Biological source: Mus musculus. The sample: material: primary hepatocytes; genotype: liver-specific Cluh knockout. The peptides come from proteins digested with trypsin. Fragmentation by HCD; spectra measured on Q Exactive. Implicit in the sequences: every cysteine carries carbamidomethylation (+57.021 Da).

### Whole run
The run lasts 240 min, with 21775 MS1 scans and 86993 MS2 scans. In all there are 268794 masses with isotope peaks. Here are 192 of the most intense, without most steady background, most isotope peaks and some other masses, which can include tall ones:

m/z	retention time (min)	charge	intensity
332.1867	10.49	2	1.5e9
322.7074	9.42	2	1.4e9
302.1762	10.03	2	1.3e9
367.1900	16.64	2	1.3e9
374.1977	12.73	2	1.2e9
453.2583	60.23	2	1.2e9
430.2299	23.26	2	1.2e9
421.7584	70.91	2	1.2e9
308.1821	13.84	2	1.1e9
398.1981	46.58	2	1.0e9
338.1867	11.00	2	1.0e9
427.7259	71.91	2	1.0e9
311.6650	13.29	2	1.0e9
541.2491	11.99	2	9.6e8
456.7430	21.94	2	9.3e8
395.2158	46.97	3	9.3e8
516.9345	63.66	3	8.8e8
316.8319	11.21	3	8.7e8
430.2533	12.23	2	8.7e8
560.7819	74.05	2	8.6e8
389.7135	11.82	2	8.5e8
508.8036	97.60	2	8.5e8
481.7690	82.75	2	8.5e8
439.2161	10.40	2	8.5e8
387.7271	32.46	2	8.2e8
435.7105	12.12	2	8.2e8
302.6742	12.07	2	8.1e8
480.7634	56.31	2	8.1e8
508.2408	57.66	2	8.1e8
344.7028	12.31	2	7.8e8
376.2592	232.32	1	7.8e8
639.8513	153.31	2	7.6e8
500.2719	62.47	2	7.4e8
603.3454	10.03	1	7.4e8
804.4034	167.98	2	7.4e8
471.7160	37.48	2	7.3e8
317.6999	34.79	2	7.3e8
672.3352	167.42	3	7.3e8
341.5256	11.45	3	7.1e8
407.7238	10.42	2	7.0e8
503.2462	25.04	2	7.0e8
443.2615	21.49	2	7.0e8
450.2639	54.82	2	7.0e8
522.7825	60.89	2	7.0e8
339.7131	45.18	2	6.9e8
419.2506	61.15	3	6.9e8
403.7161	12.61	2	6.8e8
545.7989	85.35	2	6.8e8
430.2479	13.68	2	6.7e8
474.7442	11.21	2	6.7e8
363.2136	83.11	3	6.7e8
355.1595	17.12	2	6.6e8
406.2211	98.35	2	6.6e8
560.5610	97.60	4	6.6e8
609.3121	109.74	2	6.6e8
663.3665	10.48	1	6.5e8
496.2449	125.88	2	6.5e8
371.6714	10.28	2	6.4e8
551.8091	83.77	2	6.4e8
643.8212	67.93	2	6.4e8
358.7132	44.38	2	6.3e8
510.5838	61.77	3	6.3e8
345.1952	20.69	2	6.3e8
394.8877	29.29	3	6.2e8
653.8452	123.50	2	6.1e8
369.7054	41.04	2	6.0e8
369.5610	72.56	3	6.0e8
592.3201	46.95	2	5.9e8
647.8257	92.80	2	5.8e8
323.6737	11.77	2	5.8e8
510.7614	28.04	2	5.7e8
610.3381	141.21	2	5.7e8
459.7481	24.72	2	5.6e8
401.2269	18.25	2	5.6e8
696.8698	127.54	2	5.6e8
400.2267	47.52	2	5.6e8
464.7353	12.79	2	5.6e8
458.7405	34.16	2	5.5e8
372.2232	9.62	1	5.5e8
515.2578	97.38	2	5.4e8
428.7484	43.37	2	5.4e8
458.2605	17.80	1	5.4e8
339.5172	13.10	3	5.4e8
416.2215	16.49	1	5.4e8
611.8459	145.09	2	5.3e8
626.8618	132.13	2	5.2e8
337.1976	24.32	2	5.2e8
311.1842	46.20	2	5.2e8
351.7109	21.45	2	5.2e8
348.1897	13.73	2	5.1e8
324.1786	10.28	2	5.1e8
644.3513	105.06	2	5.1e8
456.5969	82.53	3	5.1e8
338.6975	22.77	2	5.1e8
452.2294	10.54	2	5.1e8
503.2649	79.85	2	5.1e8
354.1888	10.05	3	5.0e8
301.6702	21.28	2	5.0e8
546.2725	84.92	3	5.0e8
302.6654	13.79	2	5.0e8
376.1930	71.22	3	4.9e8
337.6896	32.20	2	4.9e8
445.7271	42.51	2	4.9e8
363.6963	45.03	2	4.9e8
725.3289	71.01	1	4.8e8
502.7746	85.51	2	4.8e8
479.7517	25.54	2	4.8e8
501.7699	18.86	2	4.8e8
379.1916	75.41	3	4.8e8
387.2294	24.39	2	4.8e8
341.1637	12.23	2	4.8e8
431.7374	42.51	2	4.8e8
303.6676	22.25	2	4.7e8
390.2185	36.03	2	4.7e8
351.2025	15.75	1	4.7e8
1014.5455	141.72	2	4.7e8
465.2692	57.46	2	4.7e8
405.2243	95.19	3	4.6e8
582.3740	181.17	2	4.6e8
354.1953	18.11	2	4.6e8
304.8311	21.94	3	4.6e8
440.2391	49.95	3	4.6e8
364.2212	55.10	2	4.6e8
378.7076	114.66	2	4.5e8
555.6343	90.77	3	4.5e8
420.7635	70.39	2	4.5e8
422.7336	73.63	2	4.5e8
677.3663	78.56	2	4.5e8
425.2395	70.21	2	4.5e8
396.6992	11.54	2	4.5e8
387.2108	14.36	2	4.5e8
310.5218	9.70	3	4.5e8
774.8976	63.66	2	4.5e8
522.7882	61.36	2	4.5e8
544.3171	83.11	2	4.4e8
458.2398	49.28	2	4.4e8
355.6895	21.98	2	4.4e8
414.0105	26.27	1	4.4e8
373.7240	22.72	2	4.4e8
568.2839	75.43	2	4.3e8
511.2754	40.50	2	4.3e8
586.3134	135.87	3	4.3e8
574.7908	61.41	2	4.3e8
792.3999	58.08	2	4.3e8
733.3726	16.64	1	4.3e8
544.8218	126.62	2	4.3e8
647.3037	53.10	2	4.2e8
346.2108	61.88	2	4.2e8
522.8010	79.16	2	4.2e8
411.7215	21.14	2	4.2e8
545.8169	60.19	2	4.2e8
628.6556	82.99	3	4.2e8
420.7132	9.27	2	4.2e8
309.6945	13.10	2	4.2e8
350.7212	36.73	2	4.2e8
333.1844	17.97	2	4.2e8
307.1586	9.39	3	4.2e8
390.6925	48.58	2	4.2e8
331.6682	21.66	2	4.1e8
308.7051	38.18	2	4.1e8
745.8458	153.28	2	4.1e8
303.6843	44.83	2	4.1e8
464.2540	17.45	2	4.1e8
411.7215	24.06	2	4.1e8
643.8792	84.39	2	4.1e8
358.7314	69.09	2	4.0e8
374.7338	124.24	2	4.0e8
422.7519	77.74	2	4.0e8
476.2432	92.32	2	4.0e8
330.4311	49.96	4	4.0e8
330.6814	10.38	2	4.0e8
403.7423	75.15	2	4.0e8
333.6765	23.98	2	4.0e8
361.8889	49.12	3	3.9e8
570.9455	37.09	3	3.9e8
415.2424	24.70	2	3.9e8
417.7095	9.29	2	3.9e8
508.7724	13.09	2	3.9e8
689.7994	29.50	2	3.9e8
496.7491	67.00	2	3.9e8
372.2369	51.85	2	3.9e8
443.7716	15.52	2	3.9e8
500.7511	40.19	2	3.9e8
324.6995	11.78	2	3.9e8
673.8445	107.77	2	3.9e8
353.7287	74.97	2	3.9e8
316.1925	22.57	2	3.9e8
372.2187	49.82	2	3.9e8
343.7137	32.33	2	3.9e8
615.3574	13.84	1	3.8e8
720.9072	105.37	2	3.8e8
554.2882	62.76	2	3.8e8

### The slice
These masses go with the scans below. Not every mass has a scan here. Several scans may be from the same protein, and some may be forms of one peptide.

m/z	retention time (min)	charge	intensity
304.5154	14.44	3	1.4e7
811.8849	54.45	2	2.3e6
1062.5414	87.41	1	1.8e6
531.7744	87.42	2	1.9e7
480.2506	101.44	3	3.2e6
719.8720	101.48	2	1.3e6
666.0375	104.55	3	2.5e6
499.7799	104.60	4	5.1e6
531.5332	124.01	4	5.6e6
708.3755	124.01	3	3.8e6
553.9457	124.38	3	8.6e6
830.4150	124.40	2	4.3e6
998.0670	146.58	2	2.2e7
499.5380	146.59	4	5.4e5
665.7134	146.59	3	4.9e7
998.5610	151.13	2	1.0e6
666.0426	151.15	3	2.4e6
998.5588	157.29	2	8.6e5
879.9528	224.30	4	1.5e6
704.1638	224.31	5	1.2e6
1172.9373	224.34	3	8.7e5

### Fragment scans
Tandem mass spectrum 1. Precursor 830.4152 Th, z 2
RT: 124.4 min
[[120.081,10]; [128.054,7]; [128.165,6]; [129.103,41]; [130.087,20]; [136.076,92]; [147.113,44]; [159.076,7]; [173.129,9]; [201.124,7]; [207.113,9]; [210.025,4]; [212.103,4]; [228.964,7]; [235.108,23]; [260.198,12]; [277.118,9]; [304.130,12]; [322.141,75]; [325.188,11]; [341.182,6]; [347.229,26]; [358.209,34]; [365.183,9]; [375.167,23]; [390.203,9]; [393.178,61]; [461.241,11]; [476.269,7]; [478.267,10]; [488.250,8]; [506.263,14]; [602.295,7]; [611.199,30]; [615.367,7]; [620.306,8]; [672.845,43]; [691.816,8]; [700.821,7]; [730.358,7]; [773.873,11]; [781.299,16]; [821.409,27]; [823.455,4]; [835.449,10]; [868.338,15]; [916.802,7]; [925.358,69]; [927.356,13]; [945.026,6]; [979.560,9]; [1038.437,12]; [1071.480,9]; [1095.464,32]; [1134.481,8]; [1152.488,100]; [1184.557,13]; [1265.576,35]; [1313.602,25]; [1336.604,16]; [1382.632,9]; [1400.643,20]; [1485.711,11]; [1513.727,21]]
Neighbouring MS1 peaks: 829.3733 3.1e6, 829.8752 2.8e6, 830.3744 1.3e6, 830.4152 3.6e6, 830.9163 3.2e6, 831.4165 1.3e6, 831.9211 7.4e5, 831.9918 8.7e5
Fragment assignments: y1 147.113; y2 260.198; y3 347.229; y4 476.269; y7 823.455; y8 979.560; y11²⁺ 672.845; y12²⁺ 730.358; y13²⁺ 773.873; b2 201.124; b9 1071.480; b10 1184.557; b11 1313.602; b12 1400.643; b12²⁺ 700.821; b13 1513.727; y1-H2O 129.103; y1-NH3 130.087; b12-H2O 1382.632; b12-H2O²⁺ 691.816; a2 173.129; precursor-H2O²⁺ 821.409; internal FLE 390.203; imm(F) 120.081; imm(Y) 136.076
Candidate sequences: {"LSDSYDRSFLESLK": "confident"}
Source protein: Phenazine biosynthesis-like domain-containing protein 1 (Pbld1, Q9DCG6) (or a close relative)

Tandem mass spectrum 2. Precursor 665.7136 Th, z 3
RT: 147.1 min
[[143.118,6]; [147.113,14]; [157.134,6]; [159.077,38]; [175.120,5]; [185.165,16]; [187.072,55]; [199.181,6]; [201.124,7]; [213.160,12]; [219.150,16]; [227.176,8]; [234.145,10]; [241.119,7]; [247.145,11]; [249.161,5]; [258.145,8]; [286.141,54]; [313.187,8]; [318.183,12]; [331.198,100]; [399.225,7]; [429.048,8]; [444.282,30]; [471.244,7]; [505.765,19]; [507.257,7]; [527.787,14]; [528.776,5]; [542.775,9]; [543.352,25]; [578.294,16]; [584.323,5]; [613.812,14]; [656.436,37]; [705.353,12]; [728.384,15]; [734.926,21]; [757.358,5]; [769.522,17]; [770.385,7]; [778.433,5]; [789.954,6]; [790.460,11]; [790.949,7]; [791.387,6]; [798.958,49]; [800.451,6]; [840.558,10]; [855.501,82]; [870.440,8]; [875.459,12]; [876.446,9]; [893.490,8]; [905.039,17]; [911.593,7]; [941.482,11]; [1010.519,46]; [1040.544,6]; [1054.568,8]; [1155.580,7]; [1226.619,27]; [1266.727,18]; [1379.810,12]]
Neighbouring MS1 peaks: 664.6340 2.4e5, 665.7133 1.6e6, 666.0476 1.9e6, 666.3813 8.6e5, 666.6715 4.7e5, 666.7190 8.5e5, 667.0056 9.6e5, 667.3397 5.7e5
Fragment assignments: y1 147.113; y2 234.145; y3 331.198; y4 444.282; y5 543.352; y6 656.436; y7 769.522; y8 840.558; y9 911.593; y14²⁺ 734.926; y15²⁺ 798.958; y16²⁺ 855.501; y17²⁺ 905.039; b2 187.072; b3 286.141; b4 399.225; b9²⁺ 507.257; b10²⁺ 542.775; b11 1155.580; b11²⁺ 578.294; b12 1226.619; b12²⁺ 613.812; y3-H2O 313.187; y15-H2O²⁺ 789.954; a2 159.077; a3 258.145; internal VI-CO 185.165; internal IL-CO 199.181; internal VI 213.160; internal IL 227.176; y15-H2O²⁺+i 790.460
Candidate sequences: {"DAVIQNTRDAAAILVLPSK": "confident"}
Source protein: Long-chain fatty acid transport protein 5 (Slc27a5, Q4LDG0)

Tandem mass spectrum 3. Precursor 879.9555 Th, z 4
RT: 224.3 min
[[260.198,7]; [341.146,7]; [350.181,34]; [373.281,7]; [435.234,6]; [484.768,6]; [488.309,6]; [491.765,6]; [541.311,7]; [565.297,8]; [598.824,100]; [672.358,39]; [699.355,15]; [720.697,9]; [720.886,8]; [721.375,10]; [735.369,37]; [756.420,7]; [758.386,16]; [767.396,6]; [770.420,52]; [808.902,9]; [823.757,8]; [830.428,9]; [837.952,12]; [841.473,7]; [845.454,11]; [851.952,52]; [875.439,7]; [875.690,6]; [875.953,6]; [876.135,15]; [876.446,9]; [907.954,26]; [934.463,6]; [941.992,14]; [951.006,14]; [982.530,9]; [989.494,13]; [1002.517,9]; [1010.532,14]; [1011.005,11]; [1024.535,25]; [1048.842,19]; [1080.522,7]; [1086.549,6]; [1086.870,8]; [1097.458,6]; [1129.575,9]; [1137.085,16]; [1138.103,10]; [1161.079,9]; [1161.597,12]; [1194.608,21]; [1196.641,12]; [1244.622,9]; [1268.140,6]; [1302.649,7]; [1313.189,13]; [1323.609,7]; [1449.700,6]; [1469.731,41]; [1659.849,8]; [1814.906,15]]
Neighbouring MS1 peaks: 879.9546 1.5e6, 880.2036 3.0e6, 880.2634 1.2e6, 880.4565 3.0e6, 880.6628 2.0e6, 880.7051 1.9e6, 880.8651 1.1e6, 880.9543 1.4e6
Fragment assignments: y2 260.198; y3 373.281; y4 488.309; y8 982.530; y8²⁺ 491.765; y9²⁺ 565.297; y10 1244.622; y12 1469.731; y12²⁺ 735.369; y13²⁺ 808.902; y15 1814.906; y15²⁺ 907.954; y16²⁺ 989.494; y19²⁺ 1161.079; b6 699.355; b6²⁺ 350.181; b8²⁺ 435.234; b9²⁺ 484.768; b10²⁺ 541.311; b11 1196.641; b11²⁺ 598.824; b12²⁺ 672.358; b13²⁺ 720.886; b14²⁺ 770.420; b15²⁺ 851.952; b17²⁺ 951.006; b18²⁺ 1024.535; b20²⁺ 1137.085; b21²⁺ 1194.608; b22²⁺ 1268.140; b24³⁺ 934.463; b27³⁺ 1048.842; b17-H2O²⁺ 941.992; precursor-NH3⁴⁺ 875.690; internal PQD 341.146
Candidate sequences: {"ARRAEDGIVLDFPVYPTFPQDFHEVEDLIK": "confident"}
Source protein: Phenazine biosynthesis-like domain-containing protein 1 (Pbld1, Q9DCG6)

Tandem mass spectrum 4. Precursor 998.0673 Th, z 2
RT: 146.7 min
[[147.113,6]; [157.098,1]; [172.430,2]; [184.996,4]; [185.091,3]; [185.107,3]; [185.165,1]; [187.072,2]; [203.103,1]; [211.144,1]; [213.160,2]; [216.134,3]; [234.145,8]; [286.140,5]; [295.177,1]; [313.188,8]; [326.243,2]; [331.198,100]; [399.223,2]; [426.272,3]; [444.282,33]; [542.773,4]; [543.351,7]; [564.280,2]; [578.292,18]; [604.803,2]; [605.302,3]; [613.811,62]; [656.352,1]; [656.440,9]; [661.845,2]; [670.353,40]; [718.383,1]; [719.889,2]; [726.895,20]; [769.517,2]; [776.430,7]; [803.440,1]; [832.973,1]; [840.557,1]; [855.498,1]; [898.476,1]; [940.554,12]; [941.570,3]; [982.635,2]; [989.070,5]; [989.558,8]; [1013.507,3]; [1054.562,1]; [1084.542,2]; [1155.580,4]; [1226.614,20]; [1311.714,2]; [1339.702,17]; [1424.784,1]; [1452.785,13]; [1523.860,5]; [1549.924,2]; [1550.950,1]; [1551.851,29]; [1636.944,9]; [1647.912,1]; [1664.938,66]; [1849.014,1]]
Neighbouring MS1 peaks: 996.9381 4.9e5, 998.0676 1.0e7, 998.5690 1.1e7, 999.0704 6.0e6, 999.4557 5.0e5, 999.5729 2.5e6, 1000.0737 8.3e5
Same neutral mass as scan 2, at another charge and at about the same time. Recurring here: scan 2's y2, y3, y4, y5, y6, y7, y8 and y16²⁺.
Fragment assignments: y1 147.113; y2 234.145; y3 331.198; y4 444.282; y5 543.351; y6 656.440; y7 769.517; y8 840.557; y10 982.635; y16²⁺ 855.498; y18²⁺ 940.554; b2 187.072; b3 286.140; b4 399.223; b8 898.476; b9 1013.507; b10 1084.542; b10²⁺ 542.773; b11 1155.580; b11²⁺ 578.292; b12 1226.614; b12²⁺ 613.811; b13 1339.702; b13²⁺ 670.353; b14 1452.785; b14²⁺ 726.895; b15 1551.851; b15²⁺ 776.430; b16 1664.938; b16²⁺ 832.973; b18 1849.014; y2-H2O 216.134; y3-H2O 313.188; y4-H2O 426.272; b12-H2O²⁺ 604.803; b12-NH3²⁺ 605.302; b13-NH3²⁺ 661.845; b14-NH3²⁺ 718.383; b16-NH3 1647.912; a14 1424.784; a15 1523.860; a16 1636.944; precursor-H2O²⁺ 989.070; precursor-NH3²⁺ 989.558; internal PS-CO 157.098; internal PS 185.091; internal VI-CO 185.165; internal LP 211.144; internal VI 213.160; internal ILV 326.243
Candidate sequences: {"DAVIQNTRDAAAILVLPSK": "confident"}
Source protein: Long-chain fatty acid transport protein 5 (Slc27a5, Q4LDG0)

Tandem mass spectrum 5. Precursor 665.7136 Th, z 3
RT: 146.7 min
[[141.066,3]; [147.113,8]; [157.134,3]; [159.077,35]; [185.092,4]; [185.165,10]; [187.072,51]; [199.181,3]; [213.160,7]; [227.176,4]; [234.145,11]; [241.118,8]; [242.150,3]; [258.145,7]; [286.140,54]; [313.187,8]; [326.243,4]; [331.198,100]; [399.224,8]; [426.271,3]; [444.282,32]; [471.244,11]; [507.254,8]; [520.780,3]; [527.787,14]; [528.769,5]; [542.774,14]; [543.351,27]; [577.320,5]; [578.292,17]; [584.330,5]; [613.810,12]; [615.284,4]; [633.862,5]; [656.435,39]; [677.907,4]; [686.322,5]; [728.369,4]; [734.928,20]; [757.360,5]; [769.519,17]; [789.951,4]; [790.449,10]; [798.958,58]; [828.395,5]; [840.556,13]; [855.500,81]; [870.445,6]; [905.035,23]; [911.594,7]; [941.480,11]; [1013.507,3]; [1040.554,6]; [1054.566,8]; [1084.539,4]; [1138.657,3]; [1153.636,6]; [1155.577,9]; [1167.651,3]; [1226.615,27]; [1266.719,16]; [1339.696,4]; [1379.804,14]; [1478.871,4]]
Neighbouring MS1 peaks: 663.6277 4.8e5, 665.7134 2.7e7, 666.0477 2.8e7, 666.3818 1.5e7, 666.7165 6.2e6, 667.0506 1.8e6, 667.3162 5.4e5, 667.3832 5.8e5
Same precursor as scan 2 and at about the same time. Recurring here: that scan's y6, y7, y8, y9, y14²⁺, y15²⁺, y16²⁺ and y17²⁺.
Fragment assignments: y1 147.113; y2 234.145; y3 331.198; y4 444.282; y5 543.351; y6 656.435; y7 769.519; y8 840.556; y9 911.594; y13²⁺ 677.907; y14²⁺ 734.928; y15²⁺ 798.958; y16²⁺ 855.500; y17²⁺ 905.035; b2 187.072; b3 286.140; b4 399.224; b9 1013.507; b9²⁺ 507.254; b10 1084.539; b10²⁺ 542.774; b11 1155.577; b11²⁺ 578.292; b12 1226.615; b12²⁺ 613.810; b13 1339.696; y3-H2O 313.187; y4-H2O 426.271; y15-H2O²⁺ 789.951; y15-NH3²⁺ 790.449; a2 159.077; a3 258.145; internal PS 185.092; internal VI-CO 185.165; internal IL-CO 199.181; internal VI 213.160; internal IL 227.176; internal IQ 242.150; internal ILV 326.243
Candidate sequences: {"DAVIQNTRDAAAILVLPSK": "confident"}
Source protein: Long-chain fatty acid transport protein 5 (Slc27a5, Q4LDG0)

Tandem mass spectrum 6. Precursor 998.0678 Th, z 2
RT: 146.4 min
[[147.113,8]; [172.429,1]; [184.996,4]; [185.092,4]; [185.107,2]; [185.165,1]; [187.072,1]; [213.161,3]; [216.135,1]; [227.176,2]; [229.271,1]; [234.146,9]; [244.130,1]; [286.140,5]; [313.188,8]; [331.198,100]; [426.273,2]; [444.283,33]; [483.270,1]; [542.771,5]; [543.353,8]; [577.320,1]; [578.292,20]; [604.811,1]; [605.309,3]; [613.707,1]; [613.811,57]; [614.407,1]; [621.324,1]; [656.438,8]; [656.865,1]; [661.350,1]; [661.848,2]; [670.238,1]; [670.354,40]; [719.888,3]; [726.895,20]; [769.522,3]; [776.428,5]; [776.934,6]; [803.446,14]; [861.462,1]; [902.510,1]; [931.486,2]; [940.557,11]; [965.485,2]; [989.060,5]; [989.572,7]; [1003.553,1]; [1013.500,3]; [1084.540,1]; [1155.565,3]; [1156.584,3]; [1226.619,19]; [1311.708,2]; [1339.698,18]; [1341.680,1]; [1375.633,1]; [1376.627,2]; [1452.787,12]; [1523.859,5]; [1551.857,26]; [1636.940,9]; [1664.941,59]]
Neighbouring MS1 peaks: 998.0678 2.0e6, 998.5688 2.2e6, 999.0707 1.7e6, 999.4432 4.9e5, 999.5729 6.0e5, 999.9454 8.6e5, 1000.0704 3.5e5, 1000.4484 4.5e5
The same precursor as scan 4 and at about the same time. The peaks in common include that scan's y1, y2, y3, y4, y5, y6, y7 and y18²⁺.
Fragment assignments: y1 147.113; y2 234.146; y3 331.198; y4 444.283; y5 543.353; y6 656.438; y7 769.522; y18²⁺ 940.557; b2 187.072; b3 286.140; b9 1013.500; b10 1084.540; b10²⁺ 542.771; b11 1155.565; b11²⁺ 578.292; b12 1226.619; b12²⁺ 613.811; b13 1339.698; b13²⁺ 670.354; b14 1452.787; b14²⁺ 726.895; b15 1551.857; b15²⁺ 776.428; b16 1664.941; y2-H2O 216.135; y3-H2O 313.188; y4-H2O 426.273; b12-H2O²⁺ 604.811; b13-H2O²⁺ 661.350; b13-NH3²⁺ 661.848; a13 1311.708; a15 1523.859; a16 1636.940; precursor-H2O²⁺ 989.060; internal PS 185.092; internal VI-CO 185.165; internal VI 213.161; internal IL 227.176; b15²⁺+i 776.934
Candidate sequences: {"DAVIQNTRDAAAILVLPSK": "confident"}
Source protein: Long-chain fatty acid transport protein 5 (Slc27a5, Q4LDG0)

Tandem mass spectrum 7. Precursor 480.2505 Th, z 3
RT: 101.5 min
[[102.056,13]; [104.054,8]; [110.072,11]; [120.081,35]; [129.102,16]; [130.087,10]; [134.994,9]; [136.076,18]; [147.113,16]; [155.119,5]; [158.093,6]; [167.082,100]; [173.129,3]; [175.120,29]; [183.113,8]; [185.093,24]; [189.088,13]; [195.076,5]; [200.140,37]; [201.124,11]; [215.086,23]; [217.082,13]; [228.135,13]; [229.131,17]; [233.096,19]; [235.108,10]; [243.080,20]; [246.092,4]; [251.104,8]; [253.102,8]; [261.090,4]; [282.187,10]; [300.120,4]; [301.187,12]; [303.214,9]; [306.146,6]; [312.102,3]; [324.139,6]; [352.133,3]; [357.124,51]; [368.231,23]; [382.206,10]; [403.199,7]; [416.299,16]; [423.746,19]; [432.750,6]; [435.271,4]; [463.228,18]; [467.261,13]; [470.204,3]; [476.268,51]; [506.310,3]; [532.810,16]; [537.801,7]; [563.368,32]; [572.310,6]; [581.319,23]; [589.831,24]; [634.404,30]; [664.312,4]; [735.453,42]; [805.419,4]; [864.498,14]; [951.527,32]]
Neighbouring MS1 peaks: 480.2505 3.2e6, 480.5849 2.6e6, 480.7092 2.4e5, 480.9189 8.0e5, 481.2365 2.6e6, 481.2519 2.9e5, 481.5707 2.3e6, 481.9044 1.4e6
Fragment assignments: y1 147.113; y2 303.214; y3 416.299; y4 563.368; y4²⁺ 282.187; y5 634.404; y6 735.453; y6²⁺ 368.231; y7 864.498; y7²⁺ 432.750; y8 951.527; y8²⁺ 476.268; y9²⁺ 532.810; y10²⁺ 589.831; b2 261.090; y1-H2O 129.102; y1-NH3 130.087; y3-NH3²⁺ 200.140; y7-H2O²⁺ 423.746; y8-H2O²⁺ 467.261; y10-NH3²⁺ 581.319; b2-H2O 243.080; b3-H2O 357.124; b4-H2O 470.204; a1 102.056; a2 233.096; internal LS-CO 173.129; internal LS-H2O 183.113; internal SE-CO 189.088; internal LS 201.124; internal SE 217.082; internal NL 228.135; internal MN 246.092; imm(M) 104.054; imm(F) 120.081
Candidate sequences: {"EMNLSETAFIRK": "confident"}
Source protein: Phenazine biosynthesis-like domain-containing protein 1 (Pbld1, Q9DCG6)

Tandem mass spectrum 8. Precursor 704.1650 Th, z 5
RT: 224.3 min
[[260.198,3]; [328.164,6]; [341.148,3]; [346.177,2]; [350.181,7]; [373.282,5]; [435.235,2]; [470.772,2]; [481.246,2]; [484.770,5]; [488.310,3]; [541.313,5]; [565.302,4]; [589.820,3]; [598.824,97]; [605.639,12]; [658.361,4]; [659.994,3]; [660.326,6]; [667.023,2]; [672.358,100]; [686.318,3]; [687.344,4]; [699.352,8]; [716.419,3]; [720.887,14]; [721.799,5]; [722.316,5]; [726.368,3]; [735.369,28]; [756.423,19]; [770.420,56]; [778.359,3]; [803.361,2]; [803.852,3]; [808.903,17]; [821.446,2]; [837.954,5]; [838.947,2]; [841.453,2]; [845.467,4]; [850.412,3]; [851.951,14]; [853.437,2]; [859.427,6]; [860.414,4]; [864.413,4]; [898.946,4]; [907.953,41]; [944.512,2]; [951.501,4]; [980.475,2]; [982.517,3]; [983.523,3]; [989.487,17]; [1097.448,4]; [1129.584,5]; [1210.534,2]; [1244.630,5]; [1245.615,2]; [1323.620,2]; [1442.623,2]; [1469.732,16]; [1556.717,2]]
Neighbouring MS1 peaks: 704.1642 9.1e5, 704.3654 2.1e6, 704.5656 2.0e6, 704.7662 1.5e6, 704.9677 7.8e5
Same neutral mass as scan 3, in a different charge state and at about the same time. Shared peaks include scan 3's y8, y9²⁺, y10, y12, y12²⁺, y13²⁺, y15²⁺ and y16²⁺.
Fragment assignments: y2 260.198; y3 373.282; y4 488.310; y6 716.419; y7 845.467; y8 982.517; y9 1129.584; y9²⁺ 565.302; y10 1244.630; y12 1469.732; y12²⁺ 735.369; y13²⁺ 808.903; y14²⁺ 859.427; y15²⁺ 907.953; y15³⁺ 605.639; y16²⁺ 989.487; y16³⁺ 659.994; b6 699.352; b6²⁺ 350.181; b8²⁺ 435.235; b9²⁺ 484.770; b10²⁺ 541.313; b11²⁺ 598.824; b12²⁺ 672.358; b13²⁺ 720.887; b14²⁺ 770.420; b15²⁺ 851.951; y12-H2O²⁺ 726.368; y15-H2O²⁺ 898.946; y16-H2O²⁺ 980.475; b9-NH3 951.501; b11-H2O²⁺ 589.820; internal PTF-H2O 328.164; internal PQD 341.148; internal PTF 346.177; internal PTFPQD 686.318; y16³⁺+i 660.326; y8+i 983.523
Candidate sequences: {"ARRAEDGIVLDFPVYPTFPQDFHEVEDLIK": "confident"}
Source protein: Phenazine biosynthesis-like domain-containing protein 1 (Pbld1, Q9DCG6)

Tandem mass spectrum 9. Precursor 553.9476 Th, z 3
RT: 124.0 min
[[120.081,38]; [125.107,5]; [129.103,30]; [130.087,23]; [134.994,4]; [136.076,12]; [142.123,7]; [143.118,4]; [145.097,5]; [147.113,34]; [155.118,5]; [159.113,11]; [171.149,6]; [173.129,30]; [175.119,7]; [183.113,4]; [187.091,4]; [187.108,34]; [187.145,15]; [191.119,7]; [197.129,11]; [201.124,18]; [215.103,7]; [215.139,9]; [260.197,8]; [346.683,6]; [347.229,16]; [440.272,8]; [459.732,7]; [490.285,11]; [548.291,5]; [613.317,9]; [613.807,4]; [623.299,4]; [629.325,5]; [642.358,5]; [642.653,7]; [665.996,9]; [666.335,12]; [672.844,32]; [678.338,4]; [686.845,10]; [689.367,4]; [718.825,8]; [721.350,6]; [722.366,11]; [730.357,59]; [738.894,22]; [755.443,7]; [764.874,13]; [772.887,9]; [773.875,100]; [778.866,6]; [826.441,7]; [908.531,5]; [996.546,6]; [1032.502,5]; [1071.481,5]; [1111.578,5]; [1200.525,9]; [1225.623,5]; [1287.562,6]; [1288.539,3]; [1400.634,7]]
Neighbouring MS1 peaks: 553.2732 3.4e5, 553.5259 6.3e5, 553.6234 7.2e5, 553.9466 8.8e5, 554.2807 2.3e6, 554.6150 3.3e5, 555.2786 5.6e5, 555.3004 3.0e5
Same neutral mass as scan 1, in a different charge state and at about the same time. The peaks in common include scan 1's b9, b12, y1, y2, y3, y11²⁺, y12²⁺ and y13²⁺.
Fragment assignments: y1 147.113; y2 260.197; y3 347.229; y8²⁺ 490.285; y10²⁺ 629.325; y11²⁺ 672.844; y12²⁺ 730.357; y13²⁺ 773.875; b2 201.124; b9 1071.481; b12 1400.634; y1-H2O 129.103; y1-NH3 130.087; y12-H2O²⁺ 721.350; y13-H2O²⁺ 764.874; b2-H2O 183.113; a2 173.129; imm(F) 120.081; imm(Y) 136.076
Candidate sequences: {"LSDSYDRSFLESLK": "confident"}
Source protein: Phenazine biosynthesis-like domain-containing protein 1 (Pbld1, Q9DCG6) (or a close relative)

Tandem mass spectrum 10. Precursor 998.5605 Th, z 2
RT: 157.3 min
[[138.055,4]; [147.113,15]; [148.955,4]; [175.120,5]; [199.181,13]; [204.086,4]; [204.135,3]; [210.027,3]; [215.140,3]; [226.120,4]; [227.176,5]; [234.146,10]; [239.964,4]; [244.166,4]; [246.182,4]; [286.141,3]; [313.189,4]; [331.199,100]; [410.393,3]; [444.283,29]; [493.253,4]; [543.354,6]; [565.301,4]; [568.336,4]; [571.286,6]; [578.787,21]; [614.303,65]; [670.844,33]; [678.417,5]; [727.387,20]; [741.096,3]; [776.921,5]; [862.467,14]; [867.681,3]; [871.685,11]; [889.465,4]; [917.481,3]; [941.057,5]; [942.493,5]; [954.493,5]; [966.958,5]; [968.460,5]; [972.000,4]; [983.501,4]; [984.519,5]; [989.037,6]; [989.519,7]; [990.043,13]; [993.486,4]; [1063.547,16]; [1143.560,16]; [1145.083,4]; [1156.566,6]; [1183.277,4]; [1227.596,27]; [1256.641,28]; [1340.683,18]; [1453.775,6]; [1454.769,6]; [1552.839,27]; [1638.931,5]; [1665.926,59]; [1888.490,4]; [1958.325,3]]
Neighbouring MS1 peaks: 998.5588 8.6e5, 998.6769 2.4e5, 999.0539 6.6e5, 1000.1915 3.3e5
Against scan 6, the neutral mass is about 0.99 Da heavier. Shared peaks include that scan's b3, y1, y2, y3, y4 and y5. Moved by the same mass, divided by the ion's charge: that scan's b11 to 1156.566, b11²⁺ to 578.787, b12 to 1227.596, b12²⁺ to 614.303, b13 to 1340.683.
Fragment assignments: y1 147.113; y2 234.146; y3 331.199; y4 444.283; y5 543.354; y18²⁺ 941.057; b3 286.141; b11 1156.566; b11²⁺ 578.787; b12 1227.596; b12²⁺ 614.303; b13 1340.683; b13²⁺ 670.844; b14 1453.775; b14²⁺ 727.387; b15 1552.839; b15²⁺ 776.921; b16 1665.926; y3-H2O 313.189; precursor-NH3²⁺ 990.043; internal IL-CO 199.181; internal IL 227.176; b14+i 1454.769
Candidate sequences: {"DAVIQ[Deamidated]NTRDAAAILVLPSK": "leaning", "DAVIQN[Deamidated]TRDAAAILVLPSK": "doubtful"}
Source protein: Long-chain fatty acid transport protein 5 (Slc27a5, Q4LDG0)

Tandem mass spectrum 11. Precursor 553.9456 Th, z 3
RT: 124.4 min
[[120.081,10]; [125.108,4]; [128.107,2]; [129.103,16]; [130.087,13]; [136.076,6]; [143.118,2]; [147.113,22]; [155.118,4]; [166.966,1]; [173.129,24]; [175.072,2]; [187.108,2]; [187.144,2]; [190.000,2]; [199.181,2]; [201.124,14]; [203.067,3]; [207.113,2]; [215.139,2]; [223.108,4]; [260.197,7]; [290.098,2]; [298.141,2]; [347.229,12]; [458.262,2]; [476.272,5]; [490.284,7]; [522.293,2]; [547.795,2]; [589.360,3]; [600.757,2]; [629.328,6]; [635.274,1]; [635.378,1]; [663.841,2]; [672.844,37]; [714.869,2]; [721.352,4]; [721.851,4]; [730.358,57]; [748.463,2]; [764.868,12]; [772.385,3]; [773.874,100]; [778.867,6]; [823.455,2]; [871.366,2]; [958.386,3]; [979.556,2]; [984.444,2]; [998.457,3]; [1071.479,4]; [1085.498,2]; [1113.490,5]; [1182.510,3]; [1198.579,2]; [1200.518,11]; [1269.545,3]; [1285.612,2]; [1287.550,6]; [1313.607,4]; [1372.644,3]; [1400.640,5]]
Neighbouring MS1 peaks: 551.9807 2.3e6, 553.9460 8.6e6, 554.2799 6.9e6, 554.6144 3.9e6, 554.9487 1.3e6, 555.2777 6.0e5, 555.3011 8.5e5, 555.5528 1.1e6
Same neutral mass as scan 1, in a different charge state and at about the same time. Recurring here: scan 1's y2, y3, y4, y7, y8, y11²⁺, y12²⁺ and y13²⁺.
Fragment assignments: y1 147.113; y2 260.197; y3 347.229; y4 476.272; y5 589.360; y7 823.455; y8 979.556; y8²⁺ 490.284; y9²⁺ 547.795; y10²⁺ 629.328; y11²⁺ 672.844; y12²⁺ 730.358; y13²⁺ 773.874; b2 201.124; b9 1071.479; b11 1313.607; b12 1400.640; y1-H2O 129.103; y1-NH3 130.087; y4-H2O 458.262; y11-H2O²⁺ 663.841; y12-H2O²⁺ 721.352; y12-NH3²⁺ 721.851; y13-H2O²⁺ 764.868; b3-H2O 298.141; a2 173.129; a11 1285.612; a12 1372.644; internal SD-CO 175.072; internal SD 203.067; internal SDS 290.098; imm(F) 120.081; imm(Y) 136.076
Candidate sequences: {"LSDSYDRSFLESLK": "confident"}
Source protein: Phenazine biosynthesis-like domain-containing protein 1 (Pbld1, Q9DCG6) (or a close relative)

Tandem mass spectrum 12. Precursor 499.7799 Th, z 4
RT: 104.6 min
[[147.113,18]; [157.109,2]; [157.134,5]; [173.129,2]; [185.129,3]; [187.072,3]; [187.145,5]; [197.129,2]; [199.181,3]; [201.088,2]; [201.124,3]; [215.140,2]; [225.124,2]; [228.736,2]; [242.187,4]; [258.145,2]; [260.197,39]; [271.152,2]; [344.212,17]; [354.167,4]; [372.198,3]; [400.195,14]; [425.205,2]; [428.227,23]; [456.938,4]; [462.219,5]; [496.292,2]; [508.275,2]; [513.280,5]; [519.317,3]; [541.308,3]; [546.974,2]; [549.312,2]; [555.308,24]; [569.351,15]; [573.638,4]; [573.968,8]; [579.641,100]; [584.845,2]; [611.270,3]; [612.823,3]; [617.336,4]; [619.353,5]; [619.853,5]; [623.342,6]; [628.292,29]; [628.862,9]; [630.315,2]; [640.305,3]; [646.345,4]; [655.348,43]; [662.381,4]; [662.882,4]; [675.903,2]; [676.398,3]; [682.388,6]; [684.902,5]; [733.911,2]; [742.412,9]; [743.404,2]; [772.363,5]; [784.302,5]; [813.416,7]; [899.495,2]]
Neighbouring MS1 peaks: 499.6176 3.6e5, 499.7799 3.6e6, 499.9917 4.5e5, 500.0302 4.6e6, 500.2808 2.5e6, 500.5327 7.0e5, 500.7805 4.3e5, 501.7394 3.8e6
Fragment assignments: y1 147.113; y2 260.197; y6²⁺ 344.212; y8 899.495; y10²⁺ 584.845; y12²⁺ 684.902; y12³⁺ 456.938; y13²⁺ 742.412; b3 271.152; b4 400.195; b5 513.280; b10²⁺ 549.312; b12²⁺ 655.348; b14³⁺ 508.275; b16³⁺ 579.641; b17³⁺ 617.336; y2-H2O 242.187; y11-H2O²⁺ 619.353; y11-NH3²⁺ 619.853; y12-H2O²⁺ 675.903; b12-H2O²⁺ 646.345; a4 372.198; internal IS-CO 173.129; internal GE 187.072; internal IS 201.124; internal DGRV 428.227; internal PDGRVD 640.305
Candidate sequences: {"RGGELDISLRPDGRVDIK": "confident"}
Source protein: Phenazine biosynthesis-like domain-containing protein 1 (Pbld1, Q9DCG6)

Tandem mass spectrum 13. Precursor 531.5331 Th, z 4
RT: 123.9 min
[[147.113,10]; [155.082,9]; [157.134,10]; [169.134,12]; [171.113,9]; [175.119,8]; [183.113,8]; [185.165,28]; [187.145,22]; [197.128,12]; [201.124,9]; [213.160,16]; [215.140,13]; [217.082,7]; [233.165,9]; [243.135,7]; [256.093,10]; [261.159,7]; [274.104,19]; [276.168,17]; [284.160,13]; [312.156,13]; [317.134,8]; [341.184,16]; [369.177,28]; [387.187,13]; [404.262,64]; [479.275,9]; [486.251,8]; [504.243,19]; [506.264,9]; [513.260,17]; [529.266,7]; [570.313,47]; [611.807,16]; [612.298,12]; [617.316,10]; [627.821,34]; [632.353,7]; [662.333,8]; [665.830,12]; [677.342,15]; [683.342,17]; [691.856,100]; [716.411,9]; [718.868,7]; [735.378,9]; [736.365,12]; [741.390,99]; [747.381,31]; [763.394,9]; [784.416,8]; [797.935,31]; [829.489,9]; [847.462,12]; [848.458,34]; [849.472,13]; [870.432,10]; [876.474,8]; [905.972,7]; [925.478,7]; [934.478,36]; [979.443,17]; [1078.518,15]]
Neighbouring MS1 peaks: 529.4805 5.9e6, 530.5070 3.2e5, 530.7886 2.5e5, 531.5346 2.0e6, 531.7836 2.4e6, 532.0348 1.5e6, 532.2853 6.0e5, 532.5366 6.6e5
Fragment assignments: y1 147.113; y3 404.262; y7 870.432; y9²⁺ 570.313; y10²⁺ 627.821; y11²⁺ 691.856; y12²⁺ 741.390; y13²⁺ 797.935; y14²⁺ 848.458; y15²⁺ 905.972; y16²⁺ 934.478; b6 529.266; y11-NH3²⁺ 683.342; y16-H2O²⁺ 925.478; internal IG 171.113; internal LV-CO 185.165; internal TL-CO 187.145; internal TL-H2O 197.128; internal LV 213.160; internal TL 215.140; internal DT 217.082; internal GDT-H2O 256.093; internal GDT 274.104; internal IGDT 387.187
Candidate sequences: {"AAIGDTLVQDIRYSTDTRK": "confident"}
Source protein: Phenazine biosynthesis-like domain-containing protein 1 (Pbld1, Q9DCG6)

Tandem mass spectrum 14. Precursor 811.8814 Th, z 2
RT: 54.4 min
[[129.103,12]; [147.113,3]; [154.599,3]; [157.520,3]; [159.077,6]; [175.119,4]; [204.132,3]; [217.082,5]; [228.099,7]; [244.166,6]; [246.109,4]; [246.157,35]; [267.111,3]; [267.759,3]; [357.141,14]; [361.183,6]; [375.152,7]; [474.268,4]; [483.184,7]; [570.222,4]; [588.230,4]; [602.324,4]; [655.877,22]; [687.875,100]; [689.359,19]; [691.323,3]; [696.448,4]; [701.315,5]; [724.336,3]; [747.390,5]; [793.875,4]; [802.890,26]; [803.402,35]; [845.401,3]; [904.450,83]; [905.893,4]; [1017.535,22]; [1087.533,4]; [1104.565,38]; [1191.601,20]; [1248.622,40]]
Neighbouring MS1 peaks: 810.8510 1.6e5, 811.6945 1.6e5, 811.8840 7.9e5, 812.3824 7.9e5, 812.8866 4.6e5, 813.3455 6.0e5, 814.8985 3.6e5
Fragment assignments: y1 175.119; y2 246.157; y3 361.183; y4 474.268; y5 602.324; y6 689.359; y7 803.402; y8 904.450; y9 1017.535; y10 1104.565; y11 1191.601; y12 1248.622; b2 159.077; b3 246.109; b4 375.152; y10-NH3 1087.533; y14-NH3²⁺ 724.336; b3-H2O 228.099; b4-H2O 357.141; b7-H2O 588.230; b8-H2O 701.315; internal SE 217.082
Candidate sequences: {"TGSEGSSITNSQLDAR": "fairly confident"}
Source protein: Long-chain fatty acid transport protein 5 (Slc27a5, Q4LDG0)

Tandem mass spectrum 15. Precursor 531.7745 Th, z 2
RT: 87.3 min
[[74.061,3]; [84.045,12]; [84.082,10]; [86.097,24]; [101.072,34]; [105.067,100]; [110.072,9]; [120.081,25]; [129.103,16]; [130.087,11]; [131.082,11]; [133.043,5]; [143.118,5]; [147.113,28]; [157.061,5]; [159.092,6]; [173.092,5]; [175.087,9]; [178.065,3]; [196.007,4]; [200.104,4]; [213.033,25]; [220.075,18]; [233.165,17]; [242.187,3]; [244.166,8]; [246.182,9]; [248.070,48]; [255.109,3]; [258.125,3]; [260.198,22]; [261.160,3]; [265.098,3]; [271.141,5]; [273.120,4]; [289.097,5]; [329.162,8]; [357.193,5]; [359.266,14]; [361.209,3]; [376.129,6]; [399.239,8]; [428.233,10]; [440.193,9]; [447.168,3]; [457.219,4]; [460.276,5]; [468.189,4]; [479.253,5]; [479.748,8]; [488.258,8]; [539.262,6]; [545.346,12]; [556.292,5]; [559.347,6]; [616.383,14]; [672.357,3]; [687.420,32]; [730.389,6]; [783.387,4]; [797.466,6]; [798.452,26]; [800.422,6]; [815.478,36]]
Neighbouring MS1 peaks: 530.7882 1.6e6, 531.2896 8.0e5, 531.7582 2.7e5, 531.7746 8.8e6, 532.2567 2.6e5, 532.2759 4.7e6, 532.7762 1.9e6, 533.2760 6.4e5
Fragment assignments: y1 147.113; y2 260.198; y3 359.266; y4 545.346; y5 616.383; y6 687.420; y7 815.478; y8²⁺ 488.258; b2 248.070; b3 376.129; b4 447.168; y1-H2O 129.103; y1-NH3 130.087; y2-H2O 242.187; y7-NH3 798.452; y8-NH3²⁺ 479.748; a2 220.075; internal QA 200.104; internal AW 258.125; internal QAA 271.141; internal CQ 289.097; internal AAW 329.162; internal AWV 357.193; internal WVL 399.239; internal AAWV 428.233; internal QAAW 457.219; imm(Q-NH3) 84.045; imm(K-NH3) 84.082; imm(L/I) 86.097; imm(Q) 101.072; imm(C(cam)) 133.043; imm(W) 159.092
Candidate sequences: {"SCQAAWVLK": "confident"}
Source protein: Long-chain fatty acid transport protein 5 (Slc27a5, Q4LDG0)

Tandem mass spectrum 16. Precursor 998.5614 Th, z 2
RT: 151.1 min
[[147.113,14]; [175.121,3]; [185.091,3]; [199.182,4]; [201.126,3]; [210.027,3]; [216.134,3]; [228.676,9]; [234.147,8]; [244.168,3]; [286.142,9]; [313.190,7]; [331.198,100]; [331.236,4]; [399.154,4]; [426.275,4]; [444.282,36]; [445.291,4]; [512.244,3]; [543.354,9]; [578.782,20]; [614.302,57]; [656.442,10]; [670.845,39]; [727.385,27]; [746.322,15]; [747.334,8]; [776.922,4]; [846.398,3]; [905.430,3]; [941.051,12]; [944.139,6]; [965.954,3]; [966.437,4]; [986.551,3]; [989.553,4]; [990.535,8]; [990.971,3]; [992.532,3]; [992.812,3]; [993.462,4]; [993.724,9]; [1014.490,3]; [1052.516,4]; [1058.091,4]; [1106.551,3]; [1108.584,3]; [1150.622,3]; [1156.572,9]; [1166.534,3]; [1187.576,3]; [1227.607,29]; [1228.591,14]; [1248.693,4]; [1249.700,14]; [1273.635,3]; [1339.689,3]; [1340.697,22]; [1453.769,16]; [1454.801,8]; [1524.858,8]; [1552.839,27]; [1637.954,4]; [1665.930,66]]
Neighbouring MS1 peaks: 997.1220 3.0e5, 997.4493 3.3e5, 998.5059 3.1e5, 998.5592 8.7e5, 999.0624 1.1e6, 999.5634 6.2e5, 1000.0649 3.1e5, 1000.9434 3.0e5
Against scan 6, the neutral mass is about 0.99 Da heavier. The peaks in common include scan 6's b3, y1, y2, y3, y4, y5 and y6. Moved by the same mass, divided by the ion's charge: that scan's b9 to 1014.490, b11 to 1156.572, b11²⁺ to 578.782, b12 to 1227.607, b12²⁺ to 614.302.
Fragment assignments: y1 147.113; y2 234.147; y3 331.198; y4 444.282; y5 543.354; y6 656.442; y18²⁺ 941.051; b3 286.142; b9 1014.490; b11 1156.572; b11²⁺ 578.782; b12 1227.607; b12²⁺ 614.302; b13 1340.697; b13²⁺ 670.845; b14 1453.769; b14²⁺ 727.385; b15 1552.839; b15²⁺ 776.922; b16 1665.930; y2-H2O 216.134; y3-H2O 313.190; y4-H2O 426.275; precursor-H2O²⁺ 989.553; internal PS 185.091
Candidate sequences: {"DAVIQ[Deamidated]NTRDAAAILVLPSK": "fairly confident", "DAVIQN[Deamidated]TRDAAAILVLPSK": "doubtful"}
Source protein: Long-chain fatty acid transport protein 5 (Slc27a5, Q4LDG0)

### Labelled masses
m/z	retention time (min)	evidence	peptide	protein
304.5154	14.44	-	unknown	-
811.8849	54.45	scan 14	TGSEGSSITNSQLDAR	Slc27a5
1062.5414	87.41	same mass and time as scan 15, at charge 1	SCQAAWVLK	Slc27a5
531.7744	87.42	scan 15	SCQAAWVLK	Slc27a5
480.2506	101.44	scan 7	EMNLSETAFIRK	Pbld1
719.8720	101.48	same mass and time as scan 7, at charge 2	EMNLSETAFIRK	Pbld1
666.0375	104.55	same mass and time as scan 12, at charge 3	RGGELDISLRPDGRVDIK	Pbld1
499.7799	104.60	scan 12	RGGELDISLRPDGRVDIK	Pbld1
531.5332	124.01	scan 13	AAIGDTLVQDIRYSTDTRK	Pbld1
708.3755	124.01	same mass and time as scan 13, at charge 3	AAIGDTLVQDIRYSTDTRK	Pbld1
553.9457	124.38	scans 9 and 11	LSDSYDRSFLESLK	Pbld1 (or a close relative)
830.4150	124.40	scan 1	LSDSYDRSFLESLK	Pbld1 (or a close relative)
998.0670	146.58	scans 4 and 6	DAVIQNTRDAAAILVLPSK	Slc27a5
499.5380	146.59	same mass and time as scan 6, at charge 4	DAVIQNTRDAAAILVLPSK	Slc27a5
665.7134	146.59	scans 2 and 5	DAVIQNTRDAAAILVLPSK	Slc27a5
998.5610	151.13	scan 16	DAVIQ[Deamidated]NTRDAAAILVLPSK (site uncertain)	Slc27a5
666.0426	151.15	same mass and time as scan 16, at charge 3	DAVIQ[Deamidated]NTRDAAAILVLPSK (site uncertain)	Slc27a5
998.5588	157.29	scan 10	DAVIQ[Deamidated]NTRDAAAILVLPSK (site uncertain)	Slc27a5
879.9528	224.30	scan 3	ARRAEDGIVLDFPVYPTFPQDFHEVEDLIK	Pbld1
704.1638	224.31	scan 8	ARRAEDGIVLDFPVYPTFPQDFHEVEDLIK	Pbld1
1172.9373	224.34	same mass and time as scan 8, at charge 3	ARRAEDGIVLDFPVYPTFPQDFHEVEDLIK	Pbld1

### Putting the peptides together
- Scans 1, 3, 7, 8, 9, 11, 12 and 13: 5 peptides of Phenazine biosynthesis-like domain-containing protein 1 (Pbld1, Q9DCG6). These scans cover residues 41-52, 112-160, 165-178 and 258-275 of its 288 residues. 1 of the peptides could also come from a close relative.
- Scans 2, 4, 5, 6, 10, 14, 15 and 16: 3 peptides of Long-chain fatty acid transport protein 5 (Slc27a5, Q4LDG0). These scans cover residues 135-159 and 164-182 of its 689 residues.